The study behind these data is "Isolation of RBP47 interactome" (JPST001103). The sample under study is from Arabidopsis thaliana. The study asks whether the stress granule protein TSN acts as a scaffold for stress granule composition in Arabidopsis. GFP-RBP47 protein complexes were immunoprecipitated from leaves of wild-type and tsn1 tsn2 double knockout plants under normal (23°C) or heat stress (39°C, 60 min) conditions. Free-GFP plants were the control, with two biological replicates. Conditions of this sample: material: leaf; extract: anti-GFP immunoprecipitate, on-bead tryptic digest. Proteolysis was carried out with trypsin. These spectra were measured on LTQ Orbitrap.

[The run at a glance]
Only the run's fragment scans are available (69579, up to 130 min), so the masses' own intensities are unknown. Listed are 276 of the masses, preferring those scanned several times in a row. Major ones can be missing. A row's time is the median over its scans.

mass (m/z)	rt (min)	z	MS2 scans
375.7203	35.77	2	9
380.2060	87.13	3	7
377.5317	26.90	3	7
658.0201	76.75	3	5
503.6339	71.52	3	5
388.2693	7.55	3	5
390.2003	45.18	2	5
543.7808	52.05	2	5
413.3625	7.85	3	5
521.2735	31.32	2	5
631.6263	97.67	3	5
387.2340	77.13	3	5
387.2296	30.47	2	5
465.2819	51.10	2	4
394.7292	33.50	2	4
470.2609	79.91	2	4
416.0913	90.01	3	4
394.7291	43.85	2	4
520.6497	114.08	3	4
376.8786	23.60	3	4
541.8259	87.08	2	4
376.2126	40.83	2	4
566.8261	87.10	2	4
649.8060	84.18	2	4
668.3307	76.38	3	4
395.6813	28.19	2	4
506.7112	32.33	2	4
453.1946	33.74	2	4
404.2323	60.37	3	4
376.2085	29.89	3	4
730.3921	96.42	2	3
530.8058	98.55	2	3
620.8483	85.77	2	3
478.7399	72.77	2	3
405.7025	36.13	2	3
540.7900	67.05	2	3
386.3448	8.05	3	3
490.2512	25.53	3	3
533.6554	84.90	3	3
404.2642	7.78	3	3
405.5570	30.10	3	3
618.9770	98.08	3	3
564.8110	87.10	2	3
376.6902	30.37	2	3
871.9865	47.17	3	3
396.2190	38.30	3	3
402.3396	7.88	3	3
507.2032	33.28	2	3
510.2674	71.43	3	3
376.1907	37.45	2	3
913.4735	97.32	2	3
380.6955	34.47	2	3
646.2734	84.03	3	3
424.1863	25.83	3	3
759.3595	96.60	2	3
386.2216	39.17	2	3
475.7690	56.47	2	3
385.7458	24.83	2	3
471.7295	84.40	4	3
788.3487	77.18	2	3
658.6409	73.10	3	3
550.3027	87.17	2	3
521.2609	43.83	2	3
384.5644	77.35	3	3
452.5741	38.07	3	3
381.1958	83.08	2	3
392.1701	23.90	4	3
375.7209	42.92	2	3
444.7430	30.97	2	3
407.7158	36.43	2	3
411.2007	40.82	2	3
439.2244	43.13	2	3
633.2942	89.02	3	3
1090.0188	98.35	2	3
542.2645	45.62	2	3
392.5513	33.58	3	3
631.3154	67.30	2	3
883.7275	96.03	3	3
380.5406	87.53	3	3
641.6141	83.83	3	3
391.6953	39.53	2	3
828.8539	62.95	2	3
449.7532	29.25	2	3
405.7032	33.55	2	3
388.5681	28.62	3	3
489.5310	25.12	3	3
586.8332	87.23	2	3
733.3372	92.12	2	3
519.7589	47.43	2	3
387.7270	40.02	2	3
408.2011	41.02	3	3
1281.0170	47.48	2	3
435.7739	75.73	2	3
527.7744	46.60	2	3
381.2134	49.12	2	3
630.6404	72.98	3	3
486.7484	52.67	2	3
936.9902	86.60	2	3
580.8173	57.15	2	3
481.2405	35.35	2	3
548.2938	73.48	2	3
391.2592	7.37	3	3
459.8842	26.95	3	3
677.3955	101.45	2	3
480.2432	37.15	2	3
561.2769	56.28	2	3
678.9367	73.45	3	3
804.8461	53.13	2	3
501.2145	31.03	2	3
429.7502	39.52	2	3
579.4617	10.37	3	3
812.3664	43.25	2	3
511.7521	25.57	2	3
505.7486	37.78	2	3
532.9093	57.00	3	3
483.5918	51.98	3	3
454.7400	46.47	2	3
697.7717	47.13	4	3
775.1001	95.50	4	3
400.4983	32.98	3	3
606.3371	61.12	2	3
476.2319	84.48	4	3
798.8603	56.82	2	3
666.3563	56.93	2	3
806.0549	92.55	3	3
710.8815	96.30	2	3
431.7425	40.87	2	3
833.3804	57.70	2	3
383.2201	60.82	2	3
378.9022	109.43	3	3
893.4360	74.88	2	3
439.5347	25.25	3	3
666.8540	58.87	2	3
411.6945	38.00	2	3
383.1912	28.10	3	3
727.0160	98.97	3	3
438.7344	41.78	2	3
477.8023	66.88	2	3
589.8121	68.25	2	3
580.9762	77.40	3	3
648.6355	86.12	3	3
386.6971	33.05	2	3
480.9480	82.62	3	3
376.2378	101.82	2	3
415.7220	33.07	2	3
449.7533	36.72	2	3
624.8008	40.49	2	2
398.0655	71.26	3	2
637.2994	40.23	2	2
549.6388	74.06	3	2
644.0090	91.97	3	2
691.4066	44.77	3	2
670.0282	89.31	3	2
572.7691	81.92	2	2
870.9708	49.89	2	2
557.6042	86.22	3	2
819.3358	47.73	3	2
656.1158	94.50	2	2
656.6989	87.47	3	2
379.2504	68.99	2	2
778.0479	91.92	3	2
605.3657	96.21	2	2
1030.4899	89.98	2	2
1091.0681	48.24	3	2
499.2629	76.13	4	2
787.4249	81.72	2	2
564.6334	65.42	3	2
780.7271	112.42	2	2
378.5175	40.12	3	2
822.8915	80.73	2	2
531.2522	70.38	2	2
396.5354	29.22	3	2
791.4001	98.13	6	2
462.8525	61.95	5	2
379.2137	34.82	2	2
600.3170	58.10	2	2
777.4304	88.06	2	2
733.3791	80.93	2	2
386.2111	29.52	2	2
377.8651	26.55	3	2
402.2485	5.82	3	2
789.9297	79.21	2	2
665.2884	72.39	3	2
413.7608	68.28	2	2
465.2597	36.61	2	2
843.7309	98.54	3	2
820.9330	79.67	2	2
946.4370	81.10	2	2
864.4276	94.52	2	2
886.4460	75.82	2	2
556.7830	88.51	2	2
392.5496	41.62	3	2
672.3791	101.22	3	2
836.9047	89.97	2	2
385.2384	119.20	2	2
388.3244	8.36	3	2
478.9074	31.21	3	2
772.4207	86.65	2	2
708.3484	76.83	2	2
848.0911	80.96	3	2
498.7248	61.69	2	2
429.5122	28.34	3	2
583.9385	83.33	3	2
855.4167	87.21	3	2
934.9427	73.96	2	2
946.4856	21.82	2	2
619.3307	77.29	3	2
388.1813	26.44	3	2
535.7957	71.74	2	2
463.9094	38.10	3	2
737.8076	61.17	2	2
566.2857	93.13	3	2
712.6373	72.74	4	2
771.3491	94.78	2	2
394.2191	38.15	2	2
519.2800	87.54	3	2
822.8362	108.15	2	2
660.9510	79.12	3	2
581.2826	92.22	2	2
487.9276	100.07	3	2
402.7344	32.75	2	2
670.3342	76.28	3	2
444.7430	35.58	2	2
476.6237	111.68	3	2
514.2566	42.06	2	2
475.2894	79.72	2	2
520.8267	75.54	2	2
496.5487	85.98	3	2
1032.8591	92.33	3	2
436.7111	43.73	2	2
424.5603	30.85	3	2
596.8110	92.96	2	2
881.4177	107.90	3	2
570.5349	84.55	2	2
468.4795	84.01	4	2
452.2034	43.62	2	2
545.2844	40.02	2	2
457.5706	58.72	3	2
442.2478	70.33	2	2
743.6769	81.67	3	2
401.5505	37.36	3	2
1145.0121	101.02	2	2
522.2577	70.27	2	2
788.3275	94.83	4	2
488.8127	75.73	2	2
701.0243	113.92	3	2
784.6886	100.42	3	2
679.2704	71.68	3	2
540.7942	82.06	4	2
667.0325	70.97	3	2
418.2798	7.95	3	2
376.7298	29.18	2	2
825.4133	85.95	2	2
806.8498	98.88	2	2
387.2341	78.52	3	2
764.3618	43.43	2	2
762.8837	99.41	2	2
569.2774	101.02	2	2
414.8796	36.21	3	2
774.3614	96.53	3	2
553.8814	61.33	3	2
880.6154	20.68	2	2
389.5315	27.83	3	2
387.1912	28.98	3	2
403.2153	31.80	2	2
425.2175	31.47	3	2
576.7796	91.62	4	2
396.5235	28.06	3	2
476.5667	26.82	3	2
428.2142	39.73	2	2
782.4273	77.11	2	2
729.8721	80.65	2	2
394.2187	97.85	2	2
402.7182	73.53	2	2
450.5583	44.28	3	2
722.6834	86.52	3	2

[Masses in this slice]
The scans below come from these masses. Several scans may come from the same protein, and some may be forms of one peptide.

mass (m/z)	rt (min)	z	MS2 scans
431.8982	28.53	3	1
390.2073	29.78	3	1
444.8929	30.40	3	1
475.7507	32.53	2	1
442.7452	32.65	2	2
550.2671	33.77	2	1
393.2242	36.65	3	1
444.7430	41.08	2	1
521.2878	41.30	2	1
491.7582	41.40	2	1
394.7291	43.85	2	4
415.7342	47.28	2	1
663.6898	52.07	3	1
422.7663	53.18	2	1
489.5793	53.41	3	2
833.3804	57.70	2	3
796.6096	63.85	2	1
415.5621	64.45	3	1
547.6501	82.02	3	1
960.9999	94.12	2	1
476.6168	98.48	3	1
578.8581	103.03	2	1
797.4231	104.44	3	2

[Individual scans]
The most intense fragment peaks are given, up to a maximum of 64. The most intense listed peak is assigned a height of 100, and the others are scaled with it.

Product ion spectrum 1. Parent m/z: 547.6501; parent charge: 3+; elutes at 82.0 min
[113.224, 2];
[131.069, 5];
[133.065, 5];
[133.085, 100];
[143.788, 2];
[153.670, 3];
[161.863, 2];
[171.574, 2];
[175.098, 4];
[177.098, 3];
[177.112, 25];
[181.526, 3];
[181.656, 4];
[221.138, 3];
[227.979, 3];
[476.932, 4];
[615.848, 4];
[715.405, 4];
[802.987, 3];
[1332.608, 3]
Fragment ions: no assignments
Candidates: no peptide assigned

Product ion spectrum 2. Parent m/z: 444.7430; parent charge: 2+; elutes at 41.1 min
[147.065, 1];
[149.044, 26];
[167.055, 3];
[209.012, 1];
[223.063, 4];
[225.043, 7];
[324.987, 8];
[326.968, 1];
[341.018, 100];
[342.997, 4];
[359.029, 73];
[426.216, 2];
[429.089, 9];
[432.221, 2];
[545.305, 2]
Fragment ions: 432.221 y3 +QER | 545.305 y4 +I
Candidates:
  ETIIQER, probability 90%
Protein: SWI/SNF complex subunit SWI3A (SWI3A, Q8W475)

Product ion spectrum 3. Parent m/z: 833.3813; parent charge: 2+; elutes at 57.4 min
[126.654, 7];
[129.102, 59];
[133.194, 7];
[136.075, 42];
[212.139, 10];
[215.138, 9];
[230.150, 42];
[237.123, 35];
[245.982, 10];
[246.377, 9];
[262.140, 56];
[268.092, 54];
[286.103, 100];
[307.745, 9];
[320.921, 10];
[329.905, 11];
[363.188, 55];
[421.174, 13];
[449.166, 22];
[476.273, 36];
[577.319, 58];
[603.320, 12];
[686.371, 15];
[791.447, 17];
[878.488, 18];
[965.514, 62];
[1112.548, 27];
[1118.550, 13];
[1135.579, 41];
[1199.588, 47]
Fragment ions: 262.140 y2 +KD | 363.188 y3 +T | 476.273 y4 +L | 577.319 y5 +T | 791.447 y7 +TL | 878.488 y8 +S | 965.514 y9 +S | 1112.548 y10 +M[+15.9949] | 1199.588 y11 +S | 1135.579 y11-CH4SO | 286.103 b3-H2O | 449.166 b4-H2O | 212.139 internal TK-H2O | 215.138 internal TL | 230.150 internal TK | 136.075 imm Y
Candidates:
  DSTYSM[+15.9949]SSTLTLTKD, probability 99%

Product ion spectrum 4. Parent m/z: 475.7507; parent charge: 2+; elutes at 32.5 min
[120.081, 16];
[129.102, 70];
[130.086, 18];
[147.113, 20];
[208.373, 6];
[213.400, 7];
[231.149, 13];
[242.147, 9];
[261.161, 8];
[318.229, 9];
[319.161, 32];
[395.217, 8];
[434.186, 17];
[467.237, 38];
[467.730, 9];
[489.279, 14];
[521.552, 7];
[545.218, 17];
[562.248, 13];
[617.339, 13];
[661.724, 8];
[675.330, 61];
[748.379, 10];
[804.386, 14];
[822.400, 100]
Fragment ions: 147.113 y1 +K | 319.161 y3 +GD | 434.186 y4 +D | 562.248 y5 +Q | 675.330 y6 +L | 822.400 y7 +F | 804.386 b7 | 129.102 y1-H2O | 130.086 y1-NH3 | 545.218 y5-NH3 | 467.237 parent-NH3^2+ | 261.161 internal FL | 120.081 imm F
Candidates:
  KFLQDGDK, probability 99%
Protein: Translation initiation factor IF3-4, chloroplastic (IF3-4, Q94B52) (or a close relative)

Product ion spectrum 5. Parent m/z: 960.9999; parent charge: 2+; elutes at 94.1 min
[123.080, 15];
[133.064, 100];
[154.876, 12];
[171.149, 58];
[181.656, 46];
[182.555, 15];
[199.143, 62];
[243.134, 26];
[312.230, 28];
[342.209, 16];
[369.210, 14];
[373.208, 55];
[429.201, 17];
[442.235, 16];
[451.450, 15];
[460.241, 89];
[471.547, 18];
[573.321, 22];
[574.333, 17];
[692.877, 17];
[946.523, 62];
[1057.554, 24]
Fragment ions: 373.208 y3 +PEK | 460.241 y4 +S | 573.321 y5 +I | 946.523 y8 +PYL | 199.143 b2 +VV | 312.230 b3 +L | 442.235 y4-H2O | 1057.554 y9-NH3 | 171.149 a2 | 243.134 internal LE | 429.201 internal LEAD
Candidates:
  VVLEADGYQPYLISPEK, probability 90%
Protein: Dynamin-2A (DRP2A, Q9SE83)

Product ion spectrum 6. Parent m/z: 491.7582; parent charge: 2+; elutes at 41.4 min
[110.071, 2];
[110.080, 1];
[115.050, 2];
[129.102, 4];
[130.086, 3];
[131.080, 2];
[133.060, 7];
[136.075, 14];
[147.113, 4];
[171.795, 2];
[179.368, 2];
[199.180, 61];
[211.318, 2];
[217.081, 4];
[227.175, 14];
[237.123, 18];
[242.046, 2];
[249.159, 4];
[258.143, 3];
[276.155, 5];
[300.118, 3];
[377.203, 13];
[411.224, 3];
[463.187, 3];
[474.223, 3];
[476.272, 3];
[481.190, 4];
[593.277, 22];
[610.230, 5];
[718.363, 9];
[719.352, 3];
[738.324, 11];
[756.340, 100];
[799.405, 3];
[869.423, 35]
Fragment ions: 147.113 y1 +K | 276.155 y2 +E | 377.203 y3 +T | 593.277 y5 +TD | 756.340 y6 +Y | 869.423 y7 +L | 227.175 b2 +IL | 129.102 y1-H2O | 130.086 y1-NH3 | 258.143 y2-H2O | 474.223 y4-H2O | 738.324 y6-H2O | 199.180 a2 | 217.081 internal TD | 481.190 internal YTDT | 136.075 imm Y
Candidates:
  ILYTDTEK, probability 80%
  IIYTDTEK, probability 15%
Leucine and isoleucine cannot be told apart here.
Protein: DNA-directed RNA polymerase subunit beta (rpoB, P50546)

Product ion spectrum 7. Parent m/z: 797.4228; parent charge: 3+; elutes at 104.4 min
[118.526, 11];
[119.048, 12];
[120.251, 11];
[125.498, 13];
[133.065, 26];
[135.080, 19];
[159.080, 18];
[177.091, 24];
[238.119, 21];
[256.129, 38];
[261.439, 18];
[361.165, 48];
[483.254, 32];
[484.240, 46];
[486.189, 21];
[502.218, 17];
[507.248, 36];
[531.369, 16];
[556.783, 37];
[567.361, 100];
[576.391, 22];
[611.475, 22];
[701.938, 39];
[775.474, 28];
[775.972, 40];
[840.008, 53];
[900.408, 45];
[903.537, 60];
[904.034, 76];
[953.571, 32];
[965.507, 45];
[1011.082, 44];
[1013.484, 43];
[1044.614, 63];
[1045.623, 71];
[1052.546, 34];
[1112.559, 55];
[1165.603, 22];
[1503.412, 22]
Fragment ions: 567.361 y5 | 965.507 y9 | 483.254 y9^2+ | 1052.546 y10 +S | 1165.603 y11 +L | 900.408 b8 | 1013.484 b9 +L | 507.248 b9^2+ | 1112.559 b10 +V | 556.783 b10^2+
Candidates:
  RAEDAELDLVILSPDADPPVVR, probability 90%
Protein: Translation initiation factor IF3-4, chloroplastic (IF3-4, Q94B52)

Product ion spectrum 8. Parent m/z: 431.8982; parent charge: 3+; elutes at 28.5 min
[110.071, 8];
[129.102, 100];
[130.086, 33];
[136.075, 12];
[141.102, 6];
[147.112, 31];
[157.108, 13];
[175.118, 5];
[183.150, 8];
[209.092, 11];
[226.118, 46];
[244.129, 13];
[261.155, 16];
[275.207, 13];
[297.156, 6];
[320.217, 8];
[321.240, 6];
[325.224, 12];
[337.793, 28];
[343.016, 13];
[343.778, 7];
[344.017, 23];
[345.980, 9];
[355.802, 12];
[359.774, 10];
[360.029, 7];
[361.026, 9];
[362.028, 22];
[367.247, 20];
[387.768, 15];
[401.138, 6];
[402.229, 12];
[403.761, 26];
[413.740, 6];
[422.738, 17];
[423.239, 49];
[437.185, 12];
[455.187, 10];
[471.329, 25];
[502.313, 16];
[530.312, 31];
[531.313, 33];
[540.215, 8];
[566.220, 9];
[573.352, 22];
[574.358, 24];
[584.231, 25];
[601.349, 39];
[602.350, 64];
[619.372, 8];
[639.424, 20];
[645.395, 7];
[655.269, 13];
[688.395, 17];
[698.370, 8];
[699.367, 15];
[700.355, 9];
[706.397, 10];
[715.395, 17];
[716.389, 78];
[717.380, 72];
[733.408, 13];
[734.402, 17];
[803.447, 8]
Fragment ions: 147.112 y1 +K | 275.207 y2 +K | 471.329 y4 +PV | 639.424 y6 +PA | 320.217 y6^2+ | 455.187 b4 | 584.231 b5 +E | 655.269 b6 +A | 129.102 y1-H2O | 130.086 y1-NH3 | 437.185 b4-H2O | 566.220 b5-H2O | 110.071 imm H
Candidates:
  HSETEAPAPVKK, probability 99%
Protein: Ribosome biogenesis protein BRX1 homolog 2 (BRIX1-2, Q9C928)

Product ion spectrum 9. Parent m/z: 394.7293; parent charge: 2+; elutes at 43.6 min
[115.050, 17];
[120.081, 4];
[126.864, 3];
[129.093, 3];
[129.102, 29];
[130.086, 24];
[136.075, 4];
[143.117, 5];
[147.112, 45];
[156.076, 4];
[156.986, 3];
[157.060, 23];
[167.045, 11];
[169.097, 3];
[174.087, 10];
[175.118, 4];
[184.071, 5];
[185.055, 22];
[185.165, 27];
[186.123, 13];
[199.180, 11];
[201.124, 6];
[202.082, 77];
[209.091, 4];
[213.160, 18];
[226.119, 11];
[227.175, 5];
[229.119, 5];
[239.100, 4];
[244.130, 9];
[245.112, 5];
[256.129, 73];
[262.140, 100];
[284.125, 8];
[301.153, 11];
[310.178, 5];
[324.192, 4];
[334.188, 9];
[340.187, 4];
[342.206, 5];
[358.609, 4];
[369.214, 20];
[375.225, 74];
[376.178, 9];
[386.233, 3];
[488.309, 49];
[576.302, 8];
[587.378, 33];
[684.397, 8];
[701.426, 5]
Fragment ions: 147.112 y1 +K | 262.140 y2 +D | 375.225 y3 +L | 488.309 y4 +L | 587.378 y5 +V | 701.426 y6 +N | 202.082 b2 +SN | 301.153 b3 +V | 129.102 y1-H2O | 130.086 y1-NH3 | 244.130 y2-H2O | 245.112 y2-NH3 | 684.397 y6-NH3 | 342.206 y6-H2O^2+ | 184.071 b2-H2O | 185.055 b2-NH3 | 284.125 b3-NH3 | 174.087 a2 | 185.165 internal VL-CO | 199.180 internal LL-CO | 201.124 internal LD-CO | 213.160 internal VL | 227.175 internal LL | 229.119 internal LD
Candidates:
  SNVLLDK, probability 99%
Protein: Stress-induced protein KIN2 (KIN2, P31169) (or a close relative)

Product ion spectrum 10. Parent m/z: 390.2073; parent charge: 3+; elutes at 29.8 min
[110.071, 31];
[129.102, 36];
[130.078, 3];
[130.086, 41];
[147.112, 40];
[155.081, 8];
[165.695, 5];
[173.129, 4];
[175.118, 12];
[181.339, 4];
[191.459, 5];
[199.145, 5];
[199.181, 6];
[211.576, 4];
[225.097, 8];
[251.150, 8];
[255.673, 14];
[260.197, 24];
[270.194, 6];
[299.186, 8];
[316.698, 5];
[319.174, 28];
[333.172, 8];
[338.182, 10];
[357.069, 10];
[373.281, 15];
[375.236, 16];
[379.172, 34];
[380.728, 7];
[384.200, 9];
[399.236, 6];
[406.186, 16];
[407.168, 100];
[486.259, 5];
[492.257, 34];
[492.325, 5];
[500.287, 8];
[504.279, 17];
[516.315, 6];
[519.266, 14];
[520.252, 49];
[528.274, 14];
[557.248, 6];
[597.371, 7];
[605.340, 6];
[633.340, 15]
Fragment ions: 175.118 y1 +R | 375.236 y3 +SL | 504.279 y4 +E | 270.194 b2 +IR | 399.236 b3 +E | 528.274 b4 +E | 333.172 b5^2+ +H | 519.266 y8-H2O^2+ | 500.287 a4 | 384.200 parent-H2O^3+ | 110.071 imm H
Candidates:
  IREEHESLR, probability 99%
Protein: Protein CROWDED NUCLEI 3 (CRWN3, Q9CA42)

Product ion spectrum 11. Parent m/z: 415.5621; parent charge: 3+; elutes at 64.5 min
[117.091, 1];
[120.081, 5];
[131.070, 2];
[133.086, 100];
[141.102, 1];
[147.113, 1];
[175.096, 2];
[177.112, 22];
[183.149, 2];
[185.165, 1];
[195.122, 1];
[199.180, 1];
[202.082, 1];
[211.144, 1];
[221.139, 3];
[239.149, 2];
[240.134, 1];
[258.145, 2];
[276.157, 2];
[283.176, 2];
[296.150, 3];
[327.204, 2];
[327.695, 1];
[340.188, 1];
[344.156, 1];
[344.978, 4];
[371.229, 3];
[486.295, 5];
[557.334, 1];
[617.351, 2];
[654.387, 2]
Fragment ions: 147.113 y1 +K | 276.157 y2 +E | 195.122 y3^2+ +L | 258.145 y2-H2O | 371.229 y3-H2O
Candidates:
  TQVADDLILEK, probability 70%
  another sequence or form, probability 30%
Protein: Delta-1-pyrroline-5-carboxylate synthase B (P5CSB, P54888), if the peptide is right

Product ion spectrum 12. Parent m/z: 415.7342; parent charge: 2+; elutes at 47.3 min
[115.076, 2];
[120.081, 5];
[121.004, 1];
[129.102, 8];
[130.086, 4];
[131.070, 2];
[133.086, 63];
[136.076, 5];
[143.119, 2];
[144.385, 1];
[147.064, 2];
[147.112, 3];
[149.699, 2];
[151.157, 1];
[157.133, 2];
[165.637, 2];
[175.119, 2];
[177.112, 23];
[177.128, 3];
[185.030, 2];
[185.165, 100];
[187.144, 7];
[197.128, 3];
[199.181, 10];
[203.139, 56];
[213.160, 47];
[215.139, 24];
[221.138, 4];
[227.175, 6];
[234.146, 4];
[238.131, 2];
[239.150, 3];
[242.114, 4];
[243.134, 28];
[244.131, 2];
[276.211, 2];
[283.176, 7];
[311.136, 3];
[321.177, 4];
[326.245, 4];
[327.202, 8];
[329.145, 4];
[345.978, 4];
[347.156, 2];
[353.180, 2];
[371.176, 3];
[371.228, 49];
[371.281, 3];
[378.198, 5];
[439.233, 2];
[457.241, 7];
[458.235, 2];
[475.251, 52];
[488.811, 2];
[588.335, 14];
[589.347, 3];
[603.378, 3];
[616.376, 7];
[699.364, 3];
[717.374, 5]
Fragment ions: 147.112 y1 +K | 234.146 y2 +S | 321.177 y3 +S | 378.198 y4 +G | 475.251 y5 +P | 238.131 y5^2+ | 588.335 y6 +I | 717.374 y7 +E | 243.134 b2 +IE | 129.102 y1-H2O | 130.086 y1-NH3 | 457.241 y5-H2O | 699.364 y7-H2O | 215.139 a2 | 242.114 internal PGS | 329.145 internal PGSS
Candidates:
  IEIPGSSK, probability 99%
Protein: RNA-binding (RRM/RBD/RNP motifs) family protein (RBD1, Q84JK1)

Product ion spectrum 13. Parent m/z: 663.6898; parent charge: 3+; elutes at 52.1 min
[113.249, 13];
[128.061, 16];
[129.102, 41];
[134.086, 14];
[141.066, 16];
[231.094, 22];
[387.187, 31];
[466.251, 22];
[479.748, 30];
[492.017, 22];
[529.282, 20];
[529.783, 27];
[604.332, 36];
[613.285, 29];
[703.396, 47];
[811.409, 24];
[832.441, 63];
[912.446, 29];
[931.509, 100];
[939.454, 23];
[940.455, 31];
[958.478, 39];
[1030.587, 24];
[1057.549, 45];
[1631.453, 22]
Fragment ions: 931.509 y9 | 466.251 y9^2+ | 1030.587 y10 +V | 958.478 b9 | 1057.549 b10 +V | 129.102 y1-H2O | 940.455 b9-H2O | 387.187 internal VETG
Candidates:
  NGIVMLGSWVETGDILVGK picked at isotope +1, probability 30%
  another sequence or form, probability 70%
Protein: DNA-directed RNA polymerase subunit beta (rpoB, P50546), if the peptide is right

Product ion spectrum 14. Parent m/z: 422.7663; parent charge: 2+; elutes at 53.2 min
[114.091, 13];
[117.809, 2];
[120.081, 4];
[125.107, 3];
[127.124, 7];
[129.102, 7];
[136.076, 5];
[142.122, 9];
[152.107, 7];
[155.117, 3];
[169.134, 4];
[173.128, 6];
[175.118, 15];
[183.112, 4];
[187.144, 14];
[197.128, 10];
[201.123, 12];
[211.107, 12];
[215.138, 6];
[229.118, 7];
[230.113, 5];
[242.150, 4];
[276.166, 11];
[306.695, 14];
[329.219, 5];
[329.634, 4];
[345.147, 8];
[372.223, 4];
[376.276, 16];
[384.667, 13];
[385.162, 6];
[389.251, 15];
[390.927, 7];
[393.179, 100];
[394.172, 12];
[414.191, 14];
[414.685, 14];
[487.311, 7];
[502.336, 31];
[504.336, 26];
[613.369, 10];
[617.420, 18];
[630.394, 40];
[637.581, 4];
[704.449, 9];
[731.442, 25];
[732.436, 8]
Fragment ions: 175.118 y1 +R | 276.166 y2 +T | 389.251 y3 +L | 502.336 y4 +L | 630.394 y5 +Q | 731.442 y6 +T | 215.138 b2 +LT | 372.223 y3-NH3 | 613.369 y5-NH3 | 306.695 y5-H2O^2+ | 197.128 b2-H2O | 187.144 a2
Candidates:
  LTQLLTR, probability 95%
  ITQLITR, probability 5%
Leucine and isoleucine cannot be told apart here.
Protein: U4/U6 small nuclear ribonucleoprotein PRP4-like protein (LIS, O22212) (or a close relative)

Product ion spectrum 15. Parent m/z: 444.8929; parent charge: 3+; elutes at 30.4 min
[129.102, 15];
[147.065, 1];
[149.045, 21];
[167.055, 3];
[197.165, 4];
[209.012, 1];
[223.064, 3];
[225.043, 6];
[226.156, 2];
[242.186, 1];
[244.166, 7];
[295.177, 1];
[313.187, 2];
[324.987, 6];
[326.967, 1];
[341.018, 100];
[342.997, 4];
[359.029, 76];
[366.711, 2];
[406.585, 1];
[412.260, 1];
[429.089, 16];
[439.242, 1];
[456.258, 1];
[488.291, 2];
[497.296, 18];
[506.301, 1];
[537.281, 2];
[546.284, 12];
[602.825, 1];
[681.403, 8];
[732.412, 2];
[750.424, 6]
Fragment ions: 313.187 b3 +NVV | 129.102 y1-H2O | 295.177 b3-H2O
Candidates:
  NVVTSDEKPESK, probability 60%
  another sequence or form, probability 40%
Protein: Paired amphipathic helix protein Sin3-like 3 (SNL3, O48686), if the peptide is right

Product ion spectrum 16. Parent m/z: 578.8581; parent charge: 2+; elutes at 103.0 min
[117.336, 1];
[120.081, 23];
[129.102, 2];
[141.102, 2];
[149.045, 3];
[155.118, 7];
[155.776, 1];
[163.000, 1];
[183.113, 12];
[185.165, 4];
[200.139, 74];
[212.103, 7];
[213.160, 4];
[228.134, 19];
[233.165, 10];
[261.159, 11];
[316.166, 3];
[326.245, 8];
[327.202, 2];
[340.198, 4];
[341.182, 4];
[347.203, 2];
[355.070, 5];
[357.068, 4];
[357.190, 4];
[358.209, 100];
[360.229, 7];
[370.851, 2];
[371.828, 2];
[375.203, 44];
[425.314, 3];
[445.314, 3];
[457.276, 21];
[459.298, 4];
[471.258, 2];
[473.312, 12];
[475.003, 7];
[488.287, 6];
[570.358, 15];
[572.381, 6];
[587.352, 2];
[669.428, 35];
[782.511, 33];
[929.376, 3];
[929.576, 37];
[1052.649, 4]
Fragment ions: 261.159 y2 +NK | 358.209 y3 +P | 457.276 y4 +V | 570.358 y5 +L | 669.428 y6 +V | 782.511 y7 +I | 929.576 y8 +F | 228.134 b2 +NL | 375.203 b3 +F | 488.287 b4 +I | 587.352 b5 +V | 129.102 y1-H2O | 340.198 y3-H2O | 341.182 y3-NH3 | 357.190 b3-H2O | 471.258 b4-NH3 | 200.139 a2 | 347.203 a3 | 185.165 internal IV-CO | 212.103 internal PN | 213.160 internal IV | 326.245 internal IVL | 360.229 internal FIV | 425.314 internal IVLV | 473.312 internal LFIV | 120.081 imm F
Candidates:
  NLFIVLVPNK, probability 99%
Protein: Translation initiation factor IF3-4, chloroplastic (IF3-4, Q94B52)

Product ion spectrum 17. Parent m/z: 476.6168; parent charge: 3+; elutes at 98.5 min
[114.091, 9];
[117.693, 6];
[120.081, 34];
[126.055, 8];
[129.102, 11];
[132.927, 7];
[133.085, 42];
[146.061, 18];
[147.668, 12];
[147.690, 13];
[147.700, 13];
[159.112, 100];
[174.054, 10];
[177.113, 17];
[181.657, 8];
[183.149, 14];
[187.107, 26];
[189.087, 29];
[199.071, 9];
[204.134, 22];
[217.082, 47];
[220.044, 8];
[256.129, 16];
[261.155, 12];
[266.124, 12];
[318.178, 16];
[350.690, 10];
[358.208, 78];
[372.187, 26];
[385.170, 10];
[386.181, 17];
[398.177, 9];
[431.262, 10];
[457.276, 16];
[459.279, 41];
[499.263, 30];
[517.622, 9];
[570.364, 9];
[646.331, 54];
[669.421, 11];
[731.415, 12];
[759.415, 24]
Relative to scan 16, the neutral mass is about 271.13 Da heavier. Shared peaks include that scan's y2, y3, y4, y5 and y6. Shifted by that mass: that scan's b2 to 499.263 (b4 here), b3 to 646.331 (b5 here), b4 to 759.415 (b6 here).
Fragment ions: 261.155 y2 +NK | 358.208 y3 +P | 457.276 y4 +V | 570.364 y5 +L | 669.421 y6 +V | 386.181 b3 +DRN | 499.263 b4 +L | 646.331 b5 +F | 759.415 b6 +I | 129.102 y1-H2O | 731.415 a6 | 120.081 imm F
Candidates:
  DRNLFIVLVPNK, probability 99%
Protein: Translation initiation factor IF3-4, chloroplastic (IF3-4, Q94B52)

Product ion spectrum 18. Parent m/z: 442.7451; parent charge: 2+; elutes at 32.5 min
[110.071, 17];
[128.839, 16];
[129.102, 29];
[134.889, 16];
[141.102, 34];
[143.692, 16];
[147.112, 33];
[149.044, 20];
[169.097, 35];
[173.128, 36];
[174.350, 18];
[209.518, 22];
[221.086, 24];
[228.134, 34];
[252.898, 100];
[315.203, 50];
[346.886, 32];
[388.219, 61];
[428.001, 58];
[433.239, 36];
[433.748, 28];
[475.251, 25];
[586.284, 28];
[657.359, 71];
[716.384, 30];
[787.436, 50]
Fragment ions: 147.112 y1 +K | 388.219 y4 +PSG | 475.251 y5 +S | 716.384 y7 +IQ | 787.436 y8 +A | 169.097 b2 +PA | 129.102 y1-H2O | 586.284 y6-NH3 | 141.102 a2 | 433.748 parent-H2O^2+
Candidates:
  PAIQSPSGK, probability 99%
Protein: Structural maintenance of chromosomes protein 1 (SMC1, Q6Q1P4)

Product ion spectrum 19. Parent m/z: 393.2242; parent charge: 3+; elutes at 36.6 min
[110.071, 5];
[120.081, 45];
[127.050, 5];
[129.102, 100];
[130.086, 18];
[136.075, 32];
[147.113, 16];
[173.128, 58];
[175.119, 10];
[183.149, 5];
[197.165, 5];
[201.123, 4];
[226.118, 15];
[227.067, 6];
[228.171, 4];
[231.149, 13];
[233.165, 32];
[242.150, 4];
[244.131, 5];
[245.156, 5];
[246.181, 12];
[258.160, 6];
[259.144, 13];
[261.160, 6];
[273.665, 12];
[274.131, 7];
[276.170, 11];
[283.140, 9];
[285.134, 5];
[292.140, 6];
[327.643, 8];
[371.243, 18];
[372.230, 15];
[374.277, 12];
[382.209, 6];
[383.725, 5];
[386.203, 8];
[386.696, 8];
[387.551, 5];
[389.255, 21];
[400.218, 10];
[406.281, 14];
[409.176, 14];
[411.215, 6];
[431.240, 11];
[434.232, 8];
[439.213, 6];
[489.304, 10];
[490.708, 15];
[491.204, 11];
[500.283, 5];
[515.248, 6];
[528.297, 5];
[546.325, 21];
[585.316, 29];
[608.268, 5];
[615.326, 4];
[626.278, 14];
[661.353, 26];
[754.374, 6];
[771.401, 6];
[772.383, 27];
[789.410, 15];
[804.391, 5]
Against scan 4, this peptide measures about 227.16 Da heavier. The peaks in common include that scan's b7 and y1. Shifted by that mass: that scan's y3 to 546.325 (y5 here), y4 to 661.353 (y6 here), y5 to 789.410 (y7 here).
Fragment ions: 147.113 y1 +K | 246.181 y2 +V | 374.277 y3 +K | 489.304 y4 +D | 245.156 y4^2+ | 546.325 y5 +G | 273.665 y5^2+ | 661.353 y6 +D | 789.410 y7 +Q | 276.170 b2 +KF | 389.255 b3 +L | 804.391 b7 | 129.102 y1-H2O | 130.086 y1-NH3 | 228.171 y2-H2O | 771.401 y7-H2O | 772.383 y7-NH3 | 386.203 y7-H2O^2+ | 386.696 y7-NH3^2+ | 258.160 b2-H2O | 259.144 b2-NH3 | 371.243 b3-H2O | 372.230 b3-NH3 | 500.283 b4-NH3 | 387.551 parent-NH3^3+ | 233.165 internal FL-CO | 242.150 internal LQ | 244.131 internal DK | 261.160 internal FL | 400.218 internal GDKV | 120.081 imm F
Candidates:
  KFLQDGDKVK, probability 99%
Protein: Translation initiation factor IF3-4, chloroplastic (IF3-4, Q94B52) (or a close relative)

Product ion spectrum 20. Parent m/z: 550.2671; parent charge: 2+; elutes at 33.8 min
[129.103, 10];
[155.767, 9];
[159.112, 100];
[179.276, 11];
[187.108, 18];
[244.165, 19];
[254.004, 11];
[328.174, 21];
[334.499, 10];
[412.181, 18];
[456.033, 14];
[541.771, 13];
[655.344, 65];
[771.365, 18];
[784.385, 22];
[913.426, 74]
Fragment ions: 244.165 y2 +PK | 655.344 y6 | 328.174 y6^2+ | 784.385 y7 +E | 913.426 y8 +E | 187.108 b2 +SV | 129.103 y1-H2O | 159.112 a2 | 412.181 internal EPNA
Candidates:
  SVEEPNAEPK, probability 90%
Protein: Sister chromatid cohesion protein PDS5 homolog E (PDS5E, Q9S9P0)

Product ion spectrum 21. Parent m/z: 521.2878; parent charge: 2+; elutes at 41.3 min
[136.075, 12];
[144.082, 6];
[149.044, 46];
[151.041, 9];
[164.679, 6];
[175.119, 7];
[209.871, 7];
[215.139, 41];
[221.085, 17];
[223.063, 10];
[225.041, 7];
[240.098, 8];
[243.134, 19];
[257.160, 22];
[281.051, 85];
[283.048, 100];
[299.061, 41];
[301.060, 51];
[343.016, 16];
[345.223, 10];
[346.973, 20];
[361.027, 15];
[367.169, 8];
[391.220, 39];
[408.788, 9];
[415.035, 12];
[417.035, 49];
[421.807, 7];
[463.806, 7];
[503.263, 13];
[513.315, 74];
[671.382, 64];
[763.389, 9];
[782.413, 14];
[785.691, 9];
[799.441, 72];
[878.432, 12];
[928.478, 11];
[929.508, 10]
Fragment ions: 175.119 y1 +R | 345.223 y3 +GI | 513.315 y5 +PA | 257.160 y5^2+ | 671.382 y7 +GT | 799.441 y8 +Q | 928.478 y9 +E | 243.134 b2 +IE | 782.413 y8-NH3 | 391.220 y8-H2O^2+ | 215.139 a2
Candidates:
  IEQGTPAGIR, probability 99%
Protein: SWI/SNF complex subunit SWI3A (SWI3A, Q8W475)

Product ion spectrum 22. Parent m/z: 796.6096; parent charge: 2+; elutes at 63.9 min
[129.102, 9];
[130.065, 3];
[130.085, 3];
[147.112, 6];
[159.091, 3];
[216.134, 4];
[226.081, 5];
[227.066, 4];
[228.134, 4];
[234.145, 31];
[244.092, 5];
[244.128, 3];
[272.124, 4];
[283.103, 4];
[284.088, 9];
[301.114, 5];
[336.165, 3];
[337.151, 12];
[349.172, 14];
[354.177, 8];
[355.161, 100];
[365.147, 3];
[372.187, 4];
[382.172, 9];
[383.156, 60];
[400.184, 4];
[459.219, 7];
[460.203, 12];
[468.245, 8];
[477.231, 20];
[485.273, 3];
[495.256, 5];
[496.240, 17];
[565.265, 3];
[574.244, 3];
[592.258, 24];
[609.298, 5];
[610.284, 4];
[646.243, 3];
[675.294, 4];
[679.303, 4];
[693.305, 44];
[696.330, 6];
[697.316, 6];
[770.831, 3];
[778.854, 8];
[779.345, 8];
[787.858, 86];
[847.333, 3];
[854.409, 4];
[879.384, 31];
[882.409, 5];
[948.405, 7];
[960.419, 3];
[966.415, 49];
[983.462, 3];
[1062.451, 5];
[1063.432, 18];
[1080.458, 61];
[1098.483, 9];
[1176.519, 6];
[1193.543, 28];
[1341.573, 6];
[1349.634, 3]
Fragment ions: no assignments
Candidates: no peptide assigned

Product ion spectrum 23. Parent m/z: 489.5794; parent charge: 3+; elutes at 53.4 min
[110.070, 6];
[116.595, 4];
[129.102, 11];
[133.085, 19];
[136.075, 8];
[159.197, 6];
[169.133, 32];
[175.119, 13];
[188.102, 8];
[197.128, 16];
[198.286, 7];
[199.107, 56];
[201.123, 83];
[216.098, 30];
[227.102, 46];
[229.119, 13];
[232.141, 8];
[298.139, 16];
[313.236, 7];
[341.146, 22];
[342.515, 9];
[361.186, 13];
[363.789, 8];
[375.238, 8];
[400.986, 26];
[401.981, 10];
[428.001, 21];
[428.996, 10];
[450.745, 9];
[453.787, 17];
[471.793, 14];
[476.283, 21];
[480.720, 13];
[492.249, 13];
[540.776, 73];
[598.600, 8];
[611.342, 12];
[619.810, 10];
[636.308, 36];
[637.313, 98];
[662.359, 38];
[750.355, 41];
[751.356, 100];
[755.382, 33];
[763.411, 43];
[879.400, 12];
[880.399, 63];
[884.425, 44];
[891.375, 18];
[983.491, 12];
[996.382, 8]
Fragment ions: 175.119 y1 +R | 232.141 y2 +G | 361.186 y3 +E | 755.382 y7 | 884.425 y8 +E | 983.491 y9 +V | 492.249 y9^2+ | 540.776 y10^2+ +P | 619.810 y12^2+ +SA | 229.119 b2 +DL | 298.139 b3-H2O | 201.123 a2 | 110.070 imm H
Candidates:
  DLSAPVEGSHLEGR, probability 99%
Protein: hypothetical protein (AT9943_LOCUS18664, A0A7G2F6T4)

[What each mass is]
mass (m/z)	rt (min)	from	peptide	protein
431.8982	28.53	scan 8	HSETEAPAPVKK	BRIX1-2
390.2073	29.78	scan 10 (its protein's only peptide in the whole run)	IREEHESLR	CRWN3 (rests on one peptide)
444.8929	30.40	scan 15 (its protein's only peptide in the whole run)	NVVTSDEKPESK (uncertain)	SNL3, if the peptide is right (rests on one peptide)
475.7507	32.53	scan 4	KFLQDGDK	IF3-4 (or a close relative)
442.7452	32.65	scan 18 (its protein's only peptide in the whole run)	PAIQSPSGK	SMC1 (rests on one peptide)
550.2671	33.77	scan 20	SVEEPNAEPK	PDS5E
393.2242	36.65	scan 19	KFLQDGDKVK	IF3-4 (or a close relative)
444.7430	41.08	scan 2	ETIIQER	SWI3A
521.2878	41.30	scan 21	IEQGTPAGIR	SWI3A
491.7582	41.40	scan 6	ILYTDTEK (I or L uncertain)	rpoB
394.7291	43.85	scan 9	SNVLLDK	KIN2 (or a close relative)
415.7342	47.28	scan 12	IEIPGSSK	RBD1
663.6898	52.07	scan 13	NGIVMLGSWVETGDILVGK picked at isotope +1 (only a guess)	rpoB, if the peptide is right
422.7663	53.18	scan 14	LTQLLTR	LIS (or a close relative)
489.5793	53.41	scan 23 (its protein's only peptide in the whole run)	DLSAPVEGSHLEGR	hypothetical protein (A0A7G2F6T4) (rests on one peptide)
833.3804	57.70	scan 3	DSTYSM[+15.9949]SSTLTLTKD	-
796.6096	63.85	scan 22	not assigned	-
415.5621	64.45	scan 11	TQVADDLILEK (uncertain)	P5CSB, if the peptide is right
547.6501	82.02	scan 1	not assigned	-
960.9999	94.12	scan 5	VVLEADGYQPYLISPEK	DRP2A
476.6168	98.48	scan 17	DRNLFIVLVPNK	IF3-4
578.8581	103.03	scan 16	NLFIVLVPNK	IF3-4
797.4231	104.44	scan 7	RAEDAELDLVILSPDADPPVVR	IF3-4

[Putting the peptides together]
- Scans 2 and 21: 2 peptides of SWI/SNF complex subunit SWI3A (SWI3A, Q8W475). These scans cover residues 119-128 and 484-490 of its 512 residues.
- Scans 4, 7, 16, 17 and 19: 5 peptides of Translation initiation factor IF3-4, chloroplastic (IF3-4, Q94B52). These scans cover residues 117-138, 188-197 and 237-248 of its 281 residues. 2 of the peptides could also come from a close relative.